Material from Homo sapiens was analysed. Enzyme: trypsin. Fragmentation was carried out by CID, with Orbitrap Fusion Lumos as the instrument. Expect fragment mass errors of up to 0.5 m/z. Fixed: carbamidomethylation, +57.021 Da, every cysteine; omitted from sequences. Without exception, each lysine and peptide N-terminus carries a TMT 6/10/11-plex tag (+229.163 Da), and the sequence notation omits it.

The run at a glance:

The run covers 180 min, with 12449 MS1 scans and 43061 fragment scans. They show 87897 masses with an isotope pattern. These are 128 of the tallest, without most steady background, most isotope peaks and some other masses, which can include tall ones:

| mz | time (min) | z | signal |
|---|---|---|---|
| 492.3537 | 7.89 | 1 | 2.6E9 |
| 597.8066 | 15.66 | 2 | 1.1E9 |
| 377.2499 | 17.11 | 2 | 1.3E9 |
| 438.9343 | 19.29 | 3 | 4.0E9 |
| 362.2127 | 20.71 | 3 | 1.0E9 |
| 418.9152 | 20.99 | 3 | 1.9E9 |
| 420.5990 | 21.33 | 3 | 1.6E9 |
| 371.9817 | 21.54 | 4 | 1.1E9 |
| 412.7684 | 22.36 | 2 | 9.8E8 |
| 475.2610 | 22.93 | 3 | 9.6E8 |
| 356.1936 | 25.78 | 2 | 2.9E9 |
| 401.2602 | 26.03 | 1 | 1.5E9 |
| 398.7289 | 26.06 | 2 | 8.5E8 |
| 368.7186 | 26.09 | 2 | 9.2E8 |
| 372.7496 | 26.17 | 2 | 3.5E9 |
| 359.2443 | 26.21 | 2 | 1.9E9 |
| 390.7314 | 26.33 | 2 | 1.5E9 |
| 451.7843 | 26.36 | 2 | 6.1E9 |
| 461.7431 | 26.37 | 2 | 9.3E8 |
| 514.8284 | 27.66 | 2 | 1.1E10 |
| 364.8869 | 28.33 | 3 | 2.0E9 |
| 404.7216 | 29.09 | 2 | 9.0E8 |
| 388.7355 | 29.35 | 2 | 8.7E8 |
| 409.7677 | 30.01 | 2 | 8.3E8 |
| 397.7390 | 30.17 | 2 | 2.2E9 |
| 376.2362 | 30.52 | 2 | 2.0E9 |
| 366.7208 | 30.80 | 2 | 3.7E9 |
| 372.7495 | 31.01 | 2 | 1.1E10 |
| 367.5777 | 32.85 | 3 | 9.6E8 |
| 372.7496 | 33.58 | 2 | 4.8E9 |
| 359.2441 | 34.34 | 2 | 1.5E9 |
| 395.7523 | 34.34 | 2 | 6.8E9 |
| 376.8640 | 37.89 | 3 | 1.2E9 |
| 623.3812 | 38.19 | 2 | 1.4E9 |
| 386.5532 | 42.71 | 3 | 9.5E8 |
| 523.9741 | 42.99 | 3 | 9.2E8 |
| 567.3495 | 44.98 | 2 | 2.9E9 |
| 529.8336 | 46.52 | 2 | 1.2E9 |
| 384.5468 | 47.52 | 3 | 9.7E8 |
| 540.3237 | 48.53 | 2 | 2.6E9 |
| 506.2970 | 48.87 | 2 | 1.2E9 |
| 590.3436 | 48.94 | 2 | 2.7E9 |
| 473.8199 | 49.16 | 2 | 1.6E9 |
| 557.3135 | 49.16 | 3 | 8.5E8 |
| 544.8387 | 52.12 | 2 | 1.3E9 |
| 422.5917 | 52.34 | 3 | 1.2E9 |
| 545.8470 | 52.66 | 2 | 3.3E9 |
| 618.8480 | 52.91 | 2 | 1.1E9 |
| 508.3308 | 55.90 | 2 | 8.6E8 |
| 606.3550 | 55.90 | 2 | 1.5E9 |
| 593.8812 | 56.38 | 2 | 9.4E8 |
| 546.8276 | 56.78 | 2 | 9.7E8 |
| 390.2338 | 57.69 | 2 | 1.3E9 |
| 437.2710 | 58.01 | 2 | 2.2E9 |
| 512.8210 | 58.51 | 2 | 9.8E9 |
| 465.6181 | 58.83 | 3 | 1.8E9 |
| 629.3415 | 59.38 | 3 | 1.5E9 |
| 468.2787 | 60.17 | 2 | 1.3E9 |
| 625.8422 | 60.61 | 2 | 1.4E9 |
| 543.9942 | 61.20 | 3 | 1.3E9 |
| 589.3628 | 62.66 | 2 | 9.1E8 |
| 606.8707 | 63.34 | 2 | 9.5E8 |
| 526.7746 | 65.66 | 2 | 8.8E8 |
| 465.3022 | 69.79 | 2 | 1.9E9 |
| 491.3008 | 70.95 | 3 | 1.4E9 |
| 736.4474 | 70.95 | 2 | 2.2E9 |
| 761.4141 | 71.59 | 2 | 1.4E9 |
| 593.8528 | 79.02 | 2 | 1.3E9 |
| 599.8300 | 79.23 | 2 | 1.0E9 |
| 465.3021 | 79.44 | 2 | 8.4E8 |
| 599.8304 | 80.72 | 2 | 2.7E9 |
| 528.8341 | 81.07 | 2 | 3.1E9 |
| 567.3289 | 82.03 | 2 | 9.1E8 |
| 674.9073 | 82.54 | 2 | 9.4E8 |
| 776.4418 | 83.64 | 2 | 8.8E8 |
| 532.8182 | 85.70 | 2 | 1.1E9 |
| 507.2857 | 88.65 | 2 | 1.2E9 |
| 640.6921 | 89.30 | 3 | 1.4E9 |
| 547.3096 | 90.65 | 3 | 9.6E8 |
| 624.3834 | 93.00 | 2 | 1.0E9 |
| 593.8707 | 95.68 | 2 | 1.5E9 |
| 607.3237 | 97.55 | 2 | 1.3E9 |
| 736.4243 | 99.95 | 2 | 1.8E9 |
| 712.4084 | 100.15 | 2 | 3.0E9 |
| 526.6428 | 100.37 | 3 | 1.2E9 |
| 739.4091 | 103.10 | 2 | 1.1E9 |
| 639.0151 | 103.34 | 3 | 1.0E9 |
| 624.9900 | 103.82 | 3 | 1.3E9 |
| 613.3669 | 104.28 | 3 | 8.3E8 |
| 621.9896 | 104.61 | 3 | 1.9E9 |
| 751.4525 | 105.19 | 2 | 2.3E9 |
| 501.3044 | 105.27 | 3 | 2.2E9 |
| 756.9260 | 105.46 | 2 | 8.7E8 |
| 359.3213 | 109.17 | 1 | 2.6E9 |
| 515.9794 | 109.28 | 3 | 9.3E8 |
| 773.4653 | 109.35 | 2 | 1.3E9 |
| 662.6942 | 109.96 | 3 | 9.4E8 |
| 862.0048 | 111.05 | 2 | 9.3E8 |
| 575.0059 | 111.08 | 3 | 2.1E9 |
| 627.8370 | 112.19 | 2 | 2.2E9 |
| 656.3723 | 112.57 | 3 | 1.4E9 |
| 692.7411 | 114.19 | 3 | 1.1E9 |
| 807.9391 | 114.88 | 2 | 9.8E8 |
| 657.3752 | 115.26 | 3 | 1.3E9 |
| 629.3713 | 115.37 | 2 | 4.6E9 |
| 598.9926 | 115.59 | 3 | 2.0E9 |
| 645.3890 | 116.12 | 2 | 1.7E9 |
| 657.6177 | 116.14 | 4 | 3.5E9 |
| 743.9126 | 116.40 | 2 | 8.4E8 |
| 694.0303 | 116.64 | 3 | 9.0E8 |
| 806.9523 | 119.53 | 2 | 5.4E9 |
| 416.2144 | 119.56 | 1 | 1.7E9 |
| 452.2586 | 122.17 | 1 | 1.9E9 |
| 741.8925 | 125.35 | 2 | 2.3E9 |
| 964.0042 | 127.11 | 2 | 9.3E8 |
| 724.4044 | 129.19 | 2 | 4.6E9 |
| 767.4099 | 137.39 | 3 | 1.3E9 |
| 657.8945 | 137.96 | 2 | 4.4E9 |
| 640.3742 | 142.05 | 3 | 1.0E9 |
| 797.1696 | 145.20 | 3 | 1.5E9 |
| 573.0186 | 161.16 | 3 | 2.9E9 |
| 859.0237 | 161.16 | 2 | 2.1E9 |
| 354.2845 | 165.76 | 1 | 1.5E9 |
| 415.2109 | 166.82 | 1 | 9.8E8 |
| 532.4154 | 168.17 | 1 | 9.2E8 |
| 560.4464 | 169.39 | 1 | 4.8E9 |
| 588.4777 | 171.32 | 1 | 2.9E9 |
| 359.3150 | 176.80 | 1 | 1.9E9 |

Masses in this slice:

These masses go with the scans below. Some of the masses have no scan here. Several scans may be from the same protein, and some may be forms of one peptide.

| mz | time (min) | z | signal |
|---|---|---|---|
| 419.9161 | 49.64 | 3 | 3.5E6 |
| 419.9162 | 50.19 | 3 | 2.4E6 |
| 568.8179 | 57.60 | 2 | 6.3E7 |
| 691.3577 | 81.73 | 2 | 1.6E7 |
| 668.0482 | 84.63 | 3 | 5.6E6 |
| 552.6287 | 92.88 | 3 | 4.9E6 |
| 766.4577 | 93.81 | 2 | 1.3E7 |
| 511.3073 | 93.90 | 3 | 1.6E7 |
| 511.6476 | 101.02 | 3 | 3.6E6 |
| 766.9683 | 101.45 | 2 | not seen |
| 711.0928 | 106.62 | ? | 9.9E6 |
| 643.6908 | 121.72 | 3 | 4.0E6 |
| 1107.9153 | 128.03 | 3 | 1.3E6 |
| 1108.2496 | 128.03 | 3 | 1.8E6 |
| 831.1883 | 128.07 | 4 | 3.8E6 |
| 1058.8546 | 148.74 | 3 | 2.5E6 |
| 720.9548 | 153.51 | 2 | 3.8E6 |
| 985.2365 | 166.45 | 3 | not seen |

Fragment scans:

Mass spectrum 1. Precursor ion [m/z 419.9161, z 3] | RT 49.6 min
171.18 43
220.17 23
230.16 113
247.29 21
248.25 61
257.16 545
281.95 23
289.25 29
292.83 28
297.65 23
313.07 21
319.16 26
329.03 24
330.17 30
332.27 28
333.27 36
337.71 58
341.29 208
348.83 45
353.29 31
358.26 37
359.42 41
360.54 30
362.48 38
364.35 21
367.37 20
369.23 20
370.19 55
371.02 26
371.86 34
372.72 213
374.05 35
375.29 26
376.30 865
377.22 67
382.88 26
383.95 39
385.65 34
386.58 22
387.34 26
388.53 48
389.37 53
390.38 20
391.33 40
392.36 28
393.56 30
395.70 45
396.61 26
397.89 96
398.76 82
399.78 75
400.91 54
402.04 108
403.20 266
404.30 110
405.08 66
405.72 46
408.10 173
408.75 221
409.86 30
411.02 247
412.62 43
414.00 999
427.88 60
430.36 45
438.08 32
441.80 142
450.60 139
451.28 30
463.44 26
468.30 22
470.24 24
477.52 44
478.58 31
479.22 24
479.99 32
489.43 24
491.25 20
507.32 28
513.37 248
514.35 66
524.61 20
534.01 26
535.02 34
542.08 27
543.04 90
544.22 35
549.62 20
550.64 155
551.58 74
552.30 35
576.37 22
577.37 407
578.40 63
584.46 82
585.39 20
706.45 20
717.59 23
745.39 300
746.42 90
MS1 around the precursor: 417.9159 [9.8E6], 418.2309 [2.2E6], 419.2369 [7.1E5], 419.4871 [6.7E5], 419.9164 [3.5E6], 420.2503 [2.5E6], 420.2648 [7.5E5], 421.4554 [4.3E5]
Likeliest peptide: EAFPAHK
P(correct): 0.99
Assignments:
257.16: y2++
341.29: y4++
376.30: y1
377.22: y1 isotope
414.00: parent-H2O+++
430.36: b2
441.80: b6++
450.60: y6++
513.37: y2
514.35: y2 isotope
577.37: b3
578.40: b3 isotope
584.46: y3
585.39: y3 isotope
745.39: b5
746.42: b5 isotope

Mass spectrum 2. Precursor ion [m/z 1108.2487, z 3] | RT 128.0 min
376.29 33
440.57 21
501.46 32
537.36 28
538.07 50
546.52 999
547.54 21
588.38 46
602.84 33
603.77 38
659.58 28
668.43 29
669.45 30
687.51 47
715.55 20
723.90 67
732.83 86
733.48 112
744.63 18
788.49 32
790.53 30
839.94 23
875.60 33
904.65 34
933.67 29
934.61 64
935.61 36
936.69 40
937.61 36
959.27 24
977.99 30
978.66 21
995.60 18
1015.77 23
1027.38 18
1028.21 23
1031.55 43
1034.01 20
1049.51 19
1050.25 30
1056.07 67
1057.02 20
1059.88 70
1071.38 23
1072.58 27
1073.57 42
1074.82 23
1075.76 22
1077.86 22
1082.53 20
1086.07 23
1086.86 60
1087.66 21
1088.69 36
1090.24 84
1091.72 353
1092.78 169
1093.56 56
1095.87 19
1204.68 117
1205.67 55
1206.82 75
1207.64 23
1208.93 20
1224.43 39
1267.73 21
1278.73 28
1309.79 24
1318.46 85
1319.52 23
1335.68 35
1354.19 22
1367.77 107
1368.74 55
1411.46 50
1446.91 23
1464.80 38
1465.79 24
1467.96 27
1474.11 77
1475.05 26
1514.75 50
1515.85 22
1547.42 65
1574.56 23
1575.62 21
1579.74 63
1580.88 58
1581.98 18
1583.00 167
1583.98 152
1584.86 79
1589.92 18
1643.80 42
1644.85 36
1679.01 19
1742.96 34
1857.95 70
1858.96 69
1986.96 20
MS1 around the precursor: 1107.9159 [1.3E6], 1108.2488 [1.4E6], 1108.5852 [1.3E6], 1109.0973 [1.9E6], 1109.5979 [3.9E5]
Likeliest peptide: GTLSVTSSELYFEVDEEDPNFKK picked at isotope +1
P(correct): 0.99
Assignments:
376.29: y1
501.46: b3
546.52: y5++ or b9++
588.38: b4
668.43: y7++
669.45: b5-H2O
687.51: b5
715.55: y2-H2O
732.83: y8++
733.48: y2
788.49: b6
790.53: y9++
875.60: b7
904.65: y11++
977.99: y12++
1073.57: b9-H2O
1091.72: y5
1092.78: y5 isotope
1204.68: b10
1205.67: b10 isotope
1206.82: y6
1207.64: y6 isotope
1267.73: y17++
1318.46: y18++
1367.77: b11 or y19++
1411.46: y20++
1446.91: y8-H2O
1464.80: y8
1465.79: y8 isotope
1467.96: y21++
1514.75: b12
1515.85: b12 isotope
1643.80: b13
1644.85: b13 isotope
1679.01: y10
1742.96: b14
1857.95: b15
1858.96: b15 isotope
1986.96: b16

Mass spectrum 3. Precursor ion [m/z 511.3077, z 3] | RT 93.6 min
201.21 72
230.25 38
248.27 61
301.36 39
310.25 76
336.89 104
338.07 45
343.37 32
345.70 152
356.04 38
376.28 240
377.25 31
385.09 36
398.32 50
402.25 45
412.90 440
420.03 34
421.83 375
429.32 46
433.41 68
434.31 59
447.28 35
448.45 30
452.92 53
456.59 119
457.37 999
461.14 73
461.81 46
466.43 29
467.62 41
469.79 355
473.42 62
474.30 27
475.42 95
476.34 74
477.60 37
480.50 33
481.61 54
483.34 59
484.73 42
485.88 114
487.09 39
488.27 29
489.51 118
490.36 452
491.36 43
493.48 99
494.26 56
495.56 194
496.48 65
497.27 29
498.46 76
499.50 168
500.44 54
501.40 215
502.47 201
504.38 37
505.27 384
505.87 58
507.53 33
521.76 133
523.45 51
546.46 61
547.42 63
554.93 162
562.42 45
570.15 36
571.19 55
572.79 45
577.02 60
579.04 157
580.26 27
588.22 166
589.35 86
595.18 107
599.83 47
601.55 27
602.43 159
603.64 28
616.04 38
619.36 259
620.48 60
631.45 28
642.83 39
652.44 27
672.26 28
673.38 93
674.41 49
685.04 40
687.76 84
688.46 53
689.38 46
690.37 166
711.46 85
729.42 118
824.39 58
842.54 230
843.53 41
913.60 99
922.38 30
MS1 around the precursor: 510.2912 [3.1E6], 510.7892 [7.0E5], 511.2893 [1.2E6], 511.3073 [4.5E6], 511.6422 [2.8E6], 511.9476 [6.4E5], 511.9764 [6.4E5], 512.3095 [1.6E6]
Likeliest peptide: VLEASIAENK
P(correct): 0.99
Assignments:
345.70: y4++
376.28: y1
377.25: y1 isotope
402.25: y5++
412.90: b6-H2O++
421.83: b6++
457.37: b7++
490.36: y2
491.36: y2 isotope
505.27: parent-H2O+++
521.76: b8++
579.04: b9++
602.43: y9++ or y3-NH3
619.36: y3
620.48: y3 isotope
673.38: y4-NH3
674.41: y4-NH3 isotope
690.37: y4
711.46: b5-H2O
729.42: b5
842.54: b6
843.53: b6 isotope
913.60: b7

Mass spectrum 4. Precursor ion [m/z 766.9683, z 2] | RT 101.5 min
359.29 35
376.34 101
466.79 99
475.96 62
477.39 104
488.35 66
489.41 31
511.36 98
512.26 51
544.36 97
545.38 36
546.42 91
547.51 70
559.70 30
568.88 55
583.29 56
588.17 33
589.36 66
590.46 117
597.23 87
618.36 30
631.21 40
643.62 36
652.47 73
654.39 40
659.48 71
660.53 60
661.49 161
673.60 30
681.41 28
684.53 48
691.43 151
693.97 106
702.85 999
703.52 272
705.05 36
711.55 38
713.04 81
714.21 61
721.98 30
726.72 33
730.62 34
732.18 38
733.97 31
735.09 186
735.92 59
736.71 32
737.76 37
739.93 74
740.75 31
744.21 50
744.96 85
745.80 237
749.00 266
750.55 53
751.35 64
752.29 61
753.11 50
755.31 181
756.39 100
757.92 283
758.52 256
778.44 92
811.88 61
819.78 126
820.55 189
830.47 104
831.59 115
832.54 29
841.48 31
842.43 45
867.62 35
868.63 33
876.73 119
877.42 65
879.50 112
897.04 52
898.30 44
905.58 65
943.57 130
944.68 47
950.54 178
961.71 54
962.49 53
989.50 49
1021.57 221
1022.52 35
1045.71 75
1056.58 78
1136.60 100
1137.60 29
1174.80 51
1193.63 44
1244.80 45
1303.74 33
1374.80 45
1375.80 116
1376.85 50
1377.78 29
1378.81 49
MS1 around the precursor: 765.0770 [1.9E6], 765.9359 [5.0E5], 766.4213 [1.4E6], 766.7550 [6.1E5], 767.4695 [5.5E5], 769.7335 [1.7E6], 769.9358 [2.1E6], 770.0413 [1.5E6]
Likeliest peptide: EETIQIITK
P(correct): 0.99
Assignments:
376.34: y1
477.39: y2
488.35: b2
589.36: b3
590.46: y3
703.52: y4
757.92: parent-H2O++
830.47: b5
831.59: y5
832.54: y5 isotope
943.57: b6
1045.71: y7
1056.58: b7
1174.80: y8

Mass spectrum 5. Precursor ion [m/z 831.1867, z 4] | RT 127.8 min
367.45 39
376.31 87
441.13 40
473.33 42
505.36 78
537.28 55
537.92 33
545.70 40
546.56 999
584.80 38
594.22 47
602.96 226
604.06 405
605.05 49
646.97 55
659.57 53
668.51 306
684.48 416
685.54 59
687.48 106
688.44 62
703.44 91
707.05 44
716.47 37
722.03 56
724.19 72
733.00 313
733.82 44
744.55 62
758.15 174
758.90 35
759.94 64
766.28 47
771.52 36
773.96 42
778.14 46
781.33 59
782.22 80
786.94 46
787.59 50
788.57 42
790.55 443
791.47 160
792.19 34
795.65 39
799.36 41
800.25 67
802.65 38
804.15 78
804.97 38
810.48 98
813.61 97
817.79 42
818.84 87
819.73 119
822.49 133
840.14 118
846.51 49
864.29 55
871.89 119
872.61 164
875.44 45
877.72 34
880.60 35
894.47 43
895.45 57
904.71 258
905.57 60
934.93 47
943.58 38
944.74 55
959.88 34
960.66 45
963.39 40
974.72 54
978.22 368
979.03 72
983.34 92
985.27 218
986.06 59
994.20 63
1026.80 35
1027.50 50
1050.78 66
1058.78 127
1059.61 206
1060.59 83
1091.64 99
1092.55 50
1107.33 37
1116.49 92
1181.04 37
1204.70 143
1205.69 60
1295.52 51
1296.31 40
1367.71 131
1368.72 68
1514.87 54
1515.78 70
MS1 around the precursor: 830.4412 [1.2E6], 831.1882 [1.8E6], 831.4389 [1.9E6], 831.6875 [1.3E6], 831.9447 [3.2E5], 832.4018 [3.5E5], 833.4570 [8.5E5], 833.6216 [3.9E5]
Likeliest peptide: GTLSVTSSELYFEVDEEDPNFKK
P(correct): 0.99
Assignments:
376.31: y1
473.33: a3
546.56: y5++ or b9++
604.06: y6++
668.51: y7++
684.48: b11++
687.48: b5
688.44: b5 isotope
733.00: y8++
758.15: b12++
790.55: y9++
813.61: b13-H2O++
822.49: b13++
840.14: y10++
871.89: b14++
875.44: b7
880.60: y3
904.71: y11++
978.22: y12++
985.27: b16-H2O++
1058.78: b17++
1059.61: y13++
1091.64: b9 or y5
1116.49: y14++ or b18++
1204.70: b10
1205.69: b10 isotope
1367.71: b11 or y19++
1514.87: b12

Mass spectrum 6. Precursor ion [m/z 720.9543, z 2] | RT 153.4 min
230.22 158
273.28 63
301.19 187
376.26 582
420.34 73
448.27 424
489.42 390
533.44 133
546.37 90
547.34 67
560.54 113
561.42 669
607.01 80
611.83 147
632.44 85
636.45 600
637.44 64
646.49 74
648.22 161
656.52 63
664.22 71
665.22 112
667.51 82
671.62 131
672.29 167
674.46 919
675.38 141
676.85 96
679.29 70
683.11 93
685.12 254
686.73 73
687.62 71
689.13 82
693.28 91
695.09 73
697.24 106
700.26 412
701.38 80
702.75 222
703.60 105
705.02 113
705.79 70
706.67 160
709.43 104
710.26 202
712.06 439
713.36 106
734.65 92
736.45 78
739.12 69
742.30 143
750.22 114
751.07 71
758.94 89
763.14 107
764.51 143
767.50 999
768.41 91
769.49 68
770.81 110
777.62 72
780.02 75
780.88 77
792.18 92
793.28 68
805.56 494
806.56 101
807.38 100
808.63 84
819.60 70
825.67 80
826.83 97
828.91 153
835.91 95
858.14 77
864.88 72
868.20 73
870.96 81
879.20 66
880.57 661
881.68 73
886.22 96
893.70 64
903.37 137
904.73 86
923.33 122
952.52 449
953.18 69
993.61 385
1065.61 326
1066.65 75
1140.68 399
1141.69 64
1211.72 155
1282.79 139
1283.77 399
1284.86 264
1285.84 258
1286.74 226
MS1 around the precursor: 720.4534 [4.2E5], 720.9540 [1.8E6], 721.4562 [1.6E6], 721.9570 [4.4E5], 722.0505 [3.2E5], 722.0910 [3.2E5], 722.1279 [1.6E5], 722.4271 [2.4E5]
Likeliest peptide: AFLLMFIK
P(correct): 0.99
Assignments:
273.28: a1
301.19: b1
376.26: y1
420.34: a2
448.27: b2
489.42: y2
533.44: a3
561.42: b3
636.45: y3
637.44: y3 isotope
646.49: a4
656.52: b4-H2O
674.46: b4
675.38: b4 isotope
712.06: parent-H2O++
767.50: y4
768.41: y4 isotope
805.56: b5
806.56: b5 isotope
880.57: y5
881.68: y5 isotope
952.52: b6
993.61: y6
1065.61: b7
1066.65: b7 isotope
1140.68: y7
1141.69: y7 isotope

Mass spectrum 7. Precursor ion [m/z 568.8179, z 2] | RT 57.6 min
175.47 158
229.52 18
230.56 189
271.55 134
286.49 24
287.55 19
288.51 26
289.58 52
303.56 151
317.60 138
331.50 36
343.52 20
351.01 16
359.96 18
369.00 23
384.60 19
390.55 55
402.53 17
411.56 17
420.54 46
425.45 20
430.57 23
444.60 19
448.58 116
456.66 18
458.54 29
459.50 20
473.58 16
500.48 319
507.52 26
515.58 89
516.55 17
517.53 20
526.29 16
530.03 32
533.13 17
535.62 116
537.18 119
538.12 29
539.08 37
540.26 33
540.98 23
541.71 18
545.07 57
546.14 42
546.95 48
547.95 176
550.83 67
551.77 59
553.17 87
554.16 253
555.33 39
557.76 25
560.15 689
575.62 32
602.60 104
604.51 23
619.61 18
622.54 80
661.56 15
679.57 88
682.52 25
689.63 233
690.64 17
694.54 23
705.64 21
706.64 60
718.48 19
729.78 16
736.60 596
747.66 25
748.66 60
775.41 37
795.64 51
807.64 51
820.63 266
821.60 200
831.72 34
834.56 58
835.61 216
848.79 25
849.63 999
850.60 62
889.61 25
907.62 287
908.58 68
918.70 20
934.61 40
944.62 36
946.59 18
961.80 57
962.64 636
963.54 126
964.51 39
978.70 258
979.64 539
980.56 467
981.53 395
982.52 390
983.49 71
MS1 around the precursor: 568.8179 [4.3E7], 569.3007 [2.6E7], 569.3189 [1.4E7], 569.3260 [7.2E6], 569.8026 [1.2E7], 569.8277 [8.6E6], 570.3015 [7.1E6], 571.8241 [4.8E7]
Likeliest peptide: SMSSGGILR
P(correct): 0.99
Assignments:
175.47: y1
288.51: y2
289.58: a1
317.60: b1
420.54: a2
430.57: b2-H2O
448.58: b2
458.54: y4
507.52: a3
515.58: y5
516.55: y5 isotope
535.62: b3
560.15: parent-H2O++
602.60: y6
604.51: b4-H2O
622.54: b4
679.57: b5
689.63: y7
690.64: y7 isotope
736.60: b6
820.63: y8
831.72: b7-H2O
849.63: b7
850.60: b7 isotope
962.64: b8
963.54: b8 isotope

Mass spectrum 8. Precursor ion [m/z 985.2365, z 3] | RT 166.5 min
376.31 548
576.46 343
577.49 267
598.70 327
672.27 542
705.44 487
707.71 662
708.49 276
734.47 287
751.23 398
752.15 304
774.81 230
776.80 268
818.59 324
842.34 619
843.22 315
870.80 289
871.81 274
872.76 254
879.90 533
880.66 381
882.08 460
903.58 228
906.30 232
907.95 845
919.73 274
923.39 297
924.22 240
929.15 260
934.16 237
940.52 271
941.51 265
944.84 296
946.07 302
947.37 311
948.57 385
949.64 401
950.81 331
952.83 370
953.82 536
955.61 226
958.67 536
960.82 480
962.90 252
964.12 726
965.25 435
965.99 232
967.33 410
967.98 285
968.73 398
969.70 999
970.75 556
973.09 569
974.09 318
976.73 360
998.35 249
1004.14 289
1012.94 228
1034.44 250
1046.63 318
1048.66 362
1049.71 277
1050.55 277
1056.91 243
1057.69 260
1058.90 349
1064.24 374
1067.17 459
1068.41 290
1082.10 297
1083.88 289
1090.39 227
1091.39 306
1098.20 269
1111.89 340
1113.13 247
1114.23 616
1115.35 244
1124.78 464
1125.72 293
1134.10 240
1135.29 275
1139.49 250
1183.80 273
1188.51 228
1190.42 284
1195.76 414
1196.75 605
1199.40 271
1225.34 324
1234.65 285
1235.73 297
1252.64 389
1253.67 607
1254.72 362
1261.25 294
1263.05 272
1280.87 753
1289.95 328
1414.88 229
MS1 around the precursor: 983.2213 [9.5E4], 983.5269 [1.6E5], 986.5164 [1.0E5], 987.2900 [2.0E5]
Likeliest peptide: LISLVDVLIFASSLGFTEIEAEK picked at isotope +1
P(correct): 0.99
Assignments:
376.31: y1
576.46: y3
705.44: y4
707.71: b11++
751.23: b12++
818.59: y5
879.90: b15++ or y14++
947.37: y6
969.70: b7
970.75: b7 isotope
1048.66: y7
1049.71: y7 isotope
1124.78: b19++
1195.76: y8 or b9
1234.65: y9-H2O
1235.73: y9-NH3
1252.64: y9

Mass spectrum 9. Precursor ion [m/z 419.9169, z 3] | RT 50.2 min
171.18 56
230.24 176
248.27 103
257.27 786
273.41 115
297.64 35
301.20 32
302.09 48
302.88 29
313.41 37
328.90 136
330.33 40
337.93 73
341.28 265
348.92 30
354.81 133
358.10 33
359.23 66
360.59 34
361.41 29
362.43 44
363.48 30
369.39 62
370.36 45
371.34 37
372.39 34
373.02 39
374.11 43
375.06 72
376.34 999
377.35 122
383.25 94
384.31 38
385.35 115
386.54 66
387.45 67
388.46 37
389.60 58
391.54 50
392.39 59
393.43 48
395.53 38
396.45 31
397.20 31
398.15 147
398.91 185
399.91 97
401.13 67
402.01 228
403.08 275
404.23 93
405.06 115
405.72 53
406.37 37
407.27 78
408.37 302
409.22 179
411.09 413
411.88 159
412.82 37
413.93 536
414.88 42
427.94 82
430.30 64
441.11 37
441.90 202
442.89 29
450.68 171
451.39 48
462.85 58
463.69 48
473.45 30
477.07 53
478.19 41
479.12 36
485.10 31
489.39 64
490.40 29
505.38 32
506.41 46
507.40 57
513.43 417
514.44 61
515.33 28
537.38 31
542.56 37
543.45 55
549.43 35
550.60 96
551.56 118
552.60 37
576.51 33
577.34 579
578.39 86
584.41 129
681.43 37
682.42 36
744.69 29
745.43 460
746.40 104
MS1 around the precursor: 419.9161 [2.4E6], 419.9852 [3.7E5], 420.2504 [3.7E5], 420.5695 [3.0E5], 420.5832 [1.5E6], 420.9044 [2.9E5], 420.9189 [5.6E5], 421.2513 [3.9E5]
The same precursor as scan 1. Recurring here: that scan's b3, b5, b6++, y1, y2, y2++, y3 and y4++.
Likeliest peptide: EAFPAHK
P(correct): 0.98
Assignments:
257.27: y2++
328.90: b4-H2O++
341.28: y4++
359.23: b1
376.34: y1
377.35: y1 isotope
413.93: parent-H2O+++
430.30: b2
441.90: b6++
513.43: y2
514.44: y2 isotope
577.34: b3
578.39: b3 isotope
584.41: y3
681.43: y4
745.43: b5
746.40: b5 isotope

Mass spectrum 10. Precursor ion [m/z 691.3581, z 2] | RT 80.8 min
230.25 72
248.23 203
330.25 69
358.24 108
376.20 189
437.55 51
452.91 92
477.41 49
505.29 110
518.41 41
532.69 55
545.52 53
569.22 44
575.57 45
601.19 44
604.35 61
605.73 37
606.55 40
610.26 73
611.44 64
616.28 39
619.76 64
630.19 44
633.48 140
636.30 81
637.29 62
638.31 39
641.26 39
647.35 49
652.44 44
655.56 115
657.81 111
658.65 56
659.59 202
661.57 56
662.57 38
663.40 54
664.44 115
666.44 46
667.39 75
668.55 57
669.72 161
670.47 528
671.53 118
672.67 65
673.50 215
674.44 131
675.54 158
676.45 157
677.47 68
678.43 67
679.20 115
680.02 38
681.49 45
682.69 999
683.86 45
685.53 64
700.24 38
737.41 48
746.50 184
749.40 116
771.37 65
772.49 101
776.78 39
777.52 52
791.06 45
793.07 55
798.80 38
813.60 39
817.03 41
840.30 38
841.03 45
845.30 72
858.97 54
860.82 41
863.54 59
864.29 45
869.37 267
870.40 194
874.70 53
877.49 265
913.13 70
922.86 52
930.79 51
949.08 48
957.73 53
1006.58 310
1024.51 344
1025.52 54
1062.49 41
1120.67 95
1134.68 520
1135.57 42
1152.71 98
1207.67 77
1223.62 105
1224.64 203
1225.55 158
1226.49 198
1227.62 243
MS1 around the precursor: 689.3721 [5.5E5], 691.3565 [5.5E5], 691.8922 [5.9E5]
Likeliest peptide: QFQLMENSR
P(correct): 0.99
Assignments:
330.25: a1
358.24: b1
376.20: y3
477.41: a2
505.29: y4 or b2
616.28: b3-NH3
633.48: b3
636.30: y5
682.69: parent-H2O++
746.50: b4
749.40: y6
877.49: y7 or b5
1006.58: b6
1024.51: y8
1025.52: y8 isotope
1120.67: b7
1207.67: b8

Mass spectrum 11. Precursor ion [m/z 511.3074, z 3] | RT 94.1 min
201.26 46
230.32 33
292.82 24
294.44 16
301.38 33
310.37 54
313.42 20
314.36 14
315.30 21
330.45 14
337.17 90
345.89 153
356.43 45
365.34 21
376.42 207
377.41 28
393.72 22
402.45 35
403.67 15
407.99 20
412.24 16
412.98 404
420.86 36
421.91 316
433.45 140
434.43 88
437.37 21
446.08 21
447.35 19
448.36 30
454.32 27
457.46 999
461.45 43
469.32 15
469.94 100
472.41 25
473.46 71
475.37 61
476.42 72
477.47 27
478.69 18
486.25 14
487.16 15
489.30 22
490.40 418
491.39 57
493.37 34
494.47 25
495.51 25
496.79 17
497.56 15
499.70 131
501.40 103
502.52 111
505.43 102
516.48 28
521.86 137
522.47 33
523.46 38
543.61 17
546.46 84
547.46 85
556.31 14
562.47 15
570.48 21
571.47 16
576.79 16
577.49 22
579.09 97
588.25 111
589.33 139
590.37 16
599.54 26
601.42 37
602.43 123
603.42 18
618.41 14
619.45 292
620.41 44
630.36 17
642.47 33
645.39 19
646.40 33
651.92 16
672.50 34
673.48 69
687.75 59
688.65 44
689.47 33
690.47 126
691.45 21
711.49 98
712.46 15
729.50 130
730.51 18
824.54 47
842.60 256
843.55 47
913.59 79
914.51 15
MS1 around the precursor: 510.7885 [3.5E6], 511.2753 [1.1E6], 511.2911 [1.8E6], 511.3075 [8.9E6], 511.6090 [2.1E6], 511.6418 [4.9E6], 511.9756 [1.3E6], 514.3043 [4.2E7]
The same precursor as scan 3. The peaks in common include scan 3's b8++, b9++, y1, y2, y3, y4, y4++ and y5++.
Likeliest peptide: VLEASIAENK
P(correct): 0.99
Assignments:
345.89: y4++
365.34: b5++
376.42: y1
377.41: y1 isotope
402.45: y5++
412.98: b6-H2O++
421.91: b6++
457.46: b7++
490.40: y2
491.39: y2 isotope
505.43: parent-H2O+++
521.86: b8++
579.09: b9++
601.42: y3-H2O
602.43: y9++ or y3-NH3
619.45: y3
620.41: y3 isotope
642.47: b4
672.50: y4-H2O
673.48: y4-NH3
690.47: y4
691.45: y4 isotope
711.49: b5-H2O
712.46: b5-H2O isotope
729.50: b5
730.51: b5 isotope
824.54: b6-H2O
842.60: b6
843.55: b6 isotope
913.59: b7
914.51: b7 isotope

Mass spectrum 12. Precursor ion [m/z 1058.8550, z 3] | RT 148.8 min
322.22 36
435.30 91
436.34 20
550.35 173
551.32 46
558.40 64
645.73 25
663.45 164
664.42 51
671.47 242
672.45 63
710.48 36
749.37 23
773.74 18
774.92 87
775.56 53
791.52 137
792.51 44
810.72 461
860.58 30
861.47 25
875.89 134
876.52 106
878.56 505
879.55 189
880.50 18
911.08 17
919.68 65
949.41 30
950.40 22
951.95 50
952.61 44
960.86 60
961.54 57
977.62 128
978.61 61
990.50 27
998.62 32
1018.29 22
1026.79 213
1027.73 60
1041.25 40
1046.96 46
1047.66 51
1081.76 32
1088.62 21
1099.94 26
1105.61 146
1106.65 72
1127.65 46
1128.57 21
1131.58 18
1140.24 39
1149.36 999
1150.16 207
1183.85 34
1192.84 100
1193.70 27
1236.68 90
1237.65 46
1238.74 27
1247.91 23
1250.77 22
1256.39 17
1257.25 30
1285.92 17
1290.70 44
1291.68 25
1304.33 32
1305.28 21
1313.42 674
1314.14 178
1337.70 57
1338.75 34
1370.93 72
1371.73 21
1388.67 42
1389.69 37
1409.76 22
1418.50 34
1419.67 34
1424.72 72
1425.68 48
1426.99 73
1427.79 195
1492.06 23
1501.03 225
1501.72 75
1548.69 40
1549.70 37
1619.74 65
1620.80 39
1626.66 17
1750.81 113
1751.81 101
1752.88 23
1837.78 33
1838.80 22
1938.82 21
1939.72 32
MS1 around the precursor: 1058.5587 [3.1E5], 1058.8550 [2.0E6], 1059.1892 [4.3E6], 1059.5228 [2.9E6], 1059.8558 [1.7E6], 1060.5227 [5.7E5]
Likeliest peptide: SQILPTEEYEEAMSTMQVSQLDLFR
P(correct): 0.99
Assignments:
322.22: y2
435.30: y3
436.34: y3 isotope
550.35: y4
551.32: y4 isotope
558.40: b3
663.45: y5
664.42: y5 isotope
671.47: b4
672.45: b4 isotope
774.92: b11++
791.52: y6
792.51: y6 isotope
810.72: b12++
860.58: y7-H2O
875.89: b13++
878.56: y7
879.55: y7 isotope
919.68: b14++
977.62: y8
978.61: y8 isotope
998.62: b7
1026.79: b16-H2O++
1088.62: y9-NH3
1105.61: y9
1106.65: y9 isotope
1127.65: b8
1128.57: b8 isotope
1149.36: b18++
1192.84: b19++
1236.68: y10
1237.65: y10 isotope
1290.70: b9
1291.68: b9 isotope
1313.42: b21++
1337.70: y11
1338.75: y11 isotope
1424.72: y12
1425.68: y12 isotope
1501.03: b24++
1548.69: b11
1549.70: b11 isotope
1619.74: b12
1620.80: b12 isotope
1750.81: b13
1751.81: b13 isotope
1837.78: b14
1838.80: b14 isotope
1938.82: b15

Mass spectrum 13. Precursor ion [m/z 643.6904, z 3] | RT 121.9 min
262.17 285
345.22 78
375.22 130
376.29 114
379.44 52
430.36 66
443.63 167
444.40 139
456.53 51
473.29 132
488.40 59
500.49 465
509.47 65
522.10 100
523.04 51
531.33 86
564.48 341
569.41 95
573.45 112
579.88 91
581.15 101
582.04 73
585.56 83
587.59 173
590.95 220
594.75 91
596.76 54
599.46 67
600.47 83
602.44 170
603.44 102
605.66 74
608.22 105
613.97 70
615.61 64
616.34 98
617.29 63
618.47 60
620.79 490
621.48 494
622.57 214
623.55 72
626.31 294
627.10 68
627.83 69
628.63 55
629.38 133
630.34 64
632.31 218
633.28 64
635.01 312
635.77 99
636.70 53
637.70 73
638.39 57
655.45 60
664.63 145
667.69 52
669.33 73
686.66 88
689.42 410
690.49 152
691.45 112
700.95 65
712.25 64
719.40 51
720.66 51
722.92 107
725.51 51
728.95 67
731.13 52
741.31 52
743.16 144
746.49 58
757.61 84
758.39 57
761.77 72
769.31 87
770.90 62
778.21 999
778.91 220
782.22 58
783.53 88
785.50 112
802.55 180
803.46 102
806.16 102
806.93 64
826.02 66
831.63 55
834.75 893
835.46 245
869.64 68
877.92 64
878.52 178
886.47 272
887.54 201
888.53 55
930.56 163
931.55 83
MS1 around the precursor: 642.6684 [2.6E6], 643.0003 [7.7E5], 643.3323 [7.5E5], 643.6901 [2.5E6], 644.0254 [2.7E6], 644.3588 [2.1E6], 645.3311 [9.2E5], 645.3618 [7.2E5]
Likeliest peptide: VADNQELQLSNLLSR
P(correct): 0.90
Assignments:
262.17: y2
375.22: y3
488.40: y4
500.49: b7++
564.48: b8++
602.44: y5
620.79: b9++
629.38: b4
630.34: b4 isotope
664.63: b10++
689.42: y6
690.49: y6 isotope
778.21: b12++
785.50: y7-NH3
802.55: y7
803.46: y7 isotope
834.75: b13++
886.47: b6
930.56: y8
931.55: y8 isotope

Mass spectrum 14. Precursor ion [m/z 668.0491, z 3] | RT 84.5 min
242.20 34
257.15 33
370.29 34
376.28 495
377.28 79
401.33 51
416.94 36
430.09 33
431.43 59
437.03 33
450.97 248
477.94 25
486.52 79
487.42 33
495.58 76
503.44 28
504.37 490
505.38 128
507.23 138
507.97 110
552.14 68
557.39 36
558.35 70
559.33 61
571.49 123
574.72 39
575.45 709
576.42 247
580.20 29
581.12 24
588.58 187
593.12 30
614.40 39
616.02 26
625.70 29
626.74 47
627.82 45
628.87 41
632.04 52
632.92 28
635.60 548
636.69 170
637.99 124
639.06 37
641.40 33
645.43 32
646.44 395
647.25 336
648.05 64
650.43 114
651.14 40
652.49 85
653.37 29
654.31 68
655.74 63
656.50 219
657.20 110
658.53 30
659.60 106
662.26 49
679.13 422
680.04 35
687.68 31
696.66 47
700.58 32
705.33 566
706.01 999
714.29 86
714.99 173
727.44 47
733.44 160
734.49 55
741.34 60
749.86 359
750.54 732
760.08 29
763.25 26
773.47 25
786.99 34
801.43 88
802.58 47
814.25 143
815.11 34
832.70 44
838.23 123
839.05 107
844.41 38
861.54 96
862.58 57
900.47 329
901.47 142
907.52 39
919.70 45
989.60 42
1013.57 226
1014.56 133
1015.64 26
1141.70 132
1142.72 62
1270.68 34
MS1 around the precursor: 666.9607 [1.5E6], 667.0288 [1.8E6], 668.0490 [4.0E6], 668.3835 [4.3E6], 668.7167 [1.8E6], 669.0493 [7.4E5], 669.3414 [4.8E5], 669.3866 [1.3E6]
Likeliest peptide: TVEQNVLQQSAAQK
P(correct): 0.99
Assignments:
376.28: y1
377.28: y1 isotope
450.97: b6++
504.37: y2
505.38: y2 isotope
507.23: b7++
557.39: y3-H2O
558.35: y3-NH3
571.49: b8++
575.45: y3
576.42: y3 isotope
635.60: b9++
646.44: y4
658.53: y10++
679.13: b10++
705.33: b11-H2O++
733.44: y5
734.49: y5 isotope
749.86: b12++
786.99: y12++
801.43: b5
802.58: b5 isotope
814.25: b13++
861.54: y6
862.58: y6 isotope
900.47: b6
901.47: b6 isotope
989.60: y7
1013.57: b7
1014.56: b7 isotope
1141.70: b8
1142.72: b8 isotope

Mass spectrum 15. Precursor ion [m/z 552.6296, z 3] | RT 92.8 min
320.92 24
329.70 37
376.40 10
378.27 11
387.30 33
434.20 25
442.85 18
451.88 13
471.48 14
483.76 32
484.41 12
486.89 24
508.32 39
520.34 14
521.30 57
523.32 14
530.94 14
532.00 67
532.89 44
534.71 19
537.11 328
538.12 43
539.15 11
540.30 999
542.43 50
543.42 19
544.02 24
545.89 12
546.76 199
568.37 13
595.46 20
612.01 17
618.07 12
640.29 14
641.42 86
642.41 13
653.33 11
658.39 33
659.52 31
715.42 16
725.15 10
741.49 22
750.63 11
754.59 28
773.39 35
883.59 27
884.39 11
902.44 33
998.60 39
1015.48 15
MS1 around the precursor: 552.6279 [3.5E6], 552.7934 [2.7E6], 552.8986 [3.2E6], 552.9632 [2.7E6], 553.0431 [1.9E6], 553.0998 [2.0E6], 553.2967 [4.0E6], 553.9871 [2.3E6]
Likeliest peptide: IQAVLEDHSQMR
P(correct): 0.99
Assignments:
329.70: y5++
387.30: y6++
434.20: y3
508.32: y8++
521.30: y4
542.43: b3
543.42: b3 isotope
546.76: parent-H2O+++
641.42: b4
642.41: b4 isotope
658.39: y5
741.49: b11++
754.59: b5
773.39: y6
883.59: b6
884.39: b6 isotope
902.44: y7
998.60: b7

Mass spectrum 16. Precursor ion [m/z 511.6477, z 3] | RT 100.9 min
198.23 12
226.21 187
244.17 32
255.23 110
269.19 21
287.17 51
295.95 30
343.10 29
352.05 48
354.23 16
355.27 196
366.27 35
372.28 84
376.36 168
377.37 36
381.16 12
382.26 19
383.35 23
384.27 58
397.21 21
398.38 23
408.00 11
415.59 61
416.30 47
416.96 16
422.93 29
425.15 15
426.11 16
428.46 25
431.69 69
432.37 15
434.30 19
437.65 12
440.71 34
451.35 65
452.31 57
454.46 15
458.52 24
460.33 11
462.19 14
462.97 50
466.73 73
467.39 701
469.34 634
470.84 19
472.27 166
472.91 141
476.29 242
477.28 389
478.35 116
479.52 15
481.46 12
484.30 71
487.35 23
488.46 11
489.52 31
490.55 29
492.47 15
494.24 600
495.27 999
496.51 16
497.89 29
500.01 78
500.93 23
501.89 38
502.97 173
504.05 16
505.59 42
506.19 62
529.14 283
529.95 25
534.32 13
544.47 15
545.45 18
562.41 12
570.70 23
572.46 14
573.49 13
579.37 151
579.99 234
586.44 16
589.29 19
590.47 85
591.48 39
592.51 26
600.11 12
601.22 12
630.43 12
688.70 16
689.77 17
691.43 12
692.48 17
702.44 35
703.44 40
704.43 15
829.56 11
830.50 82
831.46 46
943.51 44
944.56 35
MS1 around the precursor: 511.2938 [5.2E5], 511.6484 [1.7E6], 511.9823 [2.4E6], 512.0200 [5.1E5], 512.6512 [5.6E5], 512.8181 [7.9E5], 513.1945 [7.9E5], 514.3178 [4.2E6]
Same neutral mass as scan 4, at another charge. Recurring here: scan 4's b5, b6, y1, y2, y3 and y4.
Likeliest peptide: EETIQIITK
P(correct): 0.99
Assignments:
376.36: y1
377.37: y1 isotope
472.27: b6++
477.28: y2
478.35: y2 isotope
529.14: b7++
590.47: y3
591.48: y3 isotope
702.44: b4
703.44: y4
704.43: y4 isotope
830.50: b5
943.51: b6

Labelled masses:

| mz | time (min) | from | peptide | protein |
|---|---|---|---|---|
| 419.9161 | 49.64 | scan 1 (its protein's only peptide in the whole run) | EAFPAHK | KLHL26 (rests on one peptide) |
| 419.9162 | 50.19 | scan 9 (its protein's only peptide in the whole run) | EAFPAHK | KLHL26 (rests on one peptide) |
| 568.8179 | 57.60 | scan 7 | SMSSGGILR | LRBA |
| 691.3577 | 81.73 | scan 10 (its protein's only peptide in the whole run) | QFQLMENSR | PALM2AKAP2 (rests on one peptide) |
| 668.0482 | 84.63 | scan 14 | TVEQNVLQQSAAQK | USP25 |
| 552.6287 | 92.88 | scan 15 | IQAVLEDHSQMR | SMG6 |
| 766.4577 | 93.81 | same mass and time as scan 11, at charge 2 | VLEASIAENK | USP25 |
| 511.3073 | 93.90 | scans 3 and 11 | VLEASIAENK | USP25 |
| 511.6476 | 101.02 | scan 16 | EETIQIITK | USP25 |
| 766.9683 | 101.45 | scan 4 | EETIQIITK | USP25 |
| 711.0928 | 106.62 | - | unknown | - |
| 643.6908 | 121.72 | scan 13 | VADNQELQLSNLLSR | SMG6 |
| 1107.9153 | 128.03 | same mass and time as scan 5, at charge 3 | GTLSVTSSELYFEVDEEDPNFKK | LRBA |
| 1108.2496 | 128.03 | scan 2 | GTLSVTSSELYFEVDEEDPNFKK picked at isotope +1 | LRBA |
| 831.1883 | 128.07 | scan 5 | GTLSVTSSELYFEVDEEDPNFKK | LRBA |
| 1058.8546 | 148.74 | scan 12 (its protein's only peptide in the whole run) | SQILPTEEYEEAMSTMQVSQLDLFR | P4HTM (rests on one peptide) |
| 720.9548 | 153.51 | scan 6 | AFLLMFIK | LRBA |
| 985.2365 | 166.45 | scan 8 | LISLVDVLIFASSLGFTEIEAEK picked at isotope +1 | LRBA |

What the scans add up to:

- Scans 2, 5, 6, 7 and 8: 4 peptides of Lipopolysaccharide-responsive and beige-like anchor protein (LRBA, P50851). These scans cover residues 656-663, 1410-1441 and 2095-2117 of its 2863 residues.
- Scans 3, 4, 11, 14 and 16: 3 peptides of Ubiquitin carboxyl-terminal hydrolase 25 (USP25, Q9UHP3). These scans cover residues 2-15, 132-141 and 755-763 of its 1055 residues.
- Scans 13 and 15: 2 peptides of Telomerase-binding protein EST1A (SMG6, Q86US8). These scans cover residues 587-601 and 1226-1237 of its 1419 residues.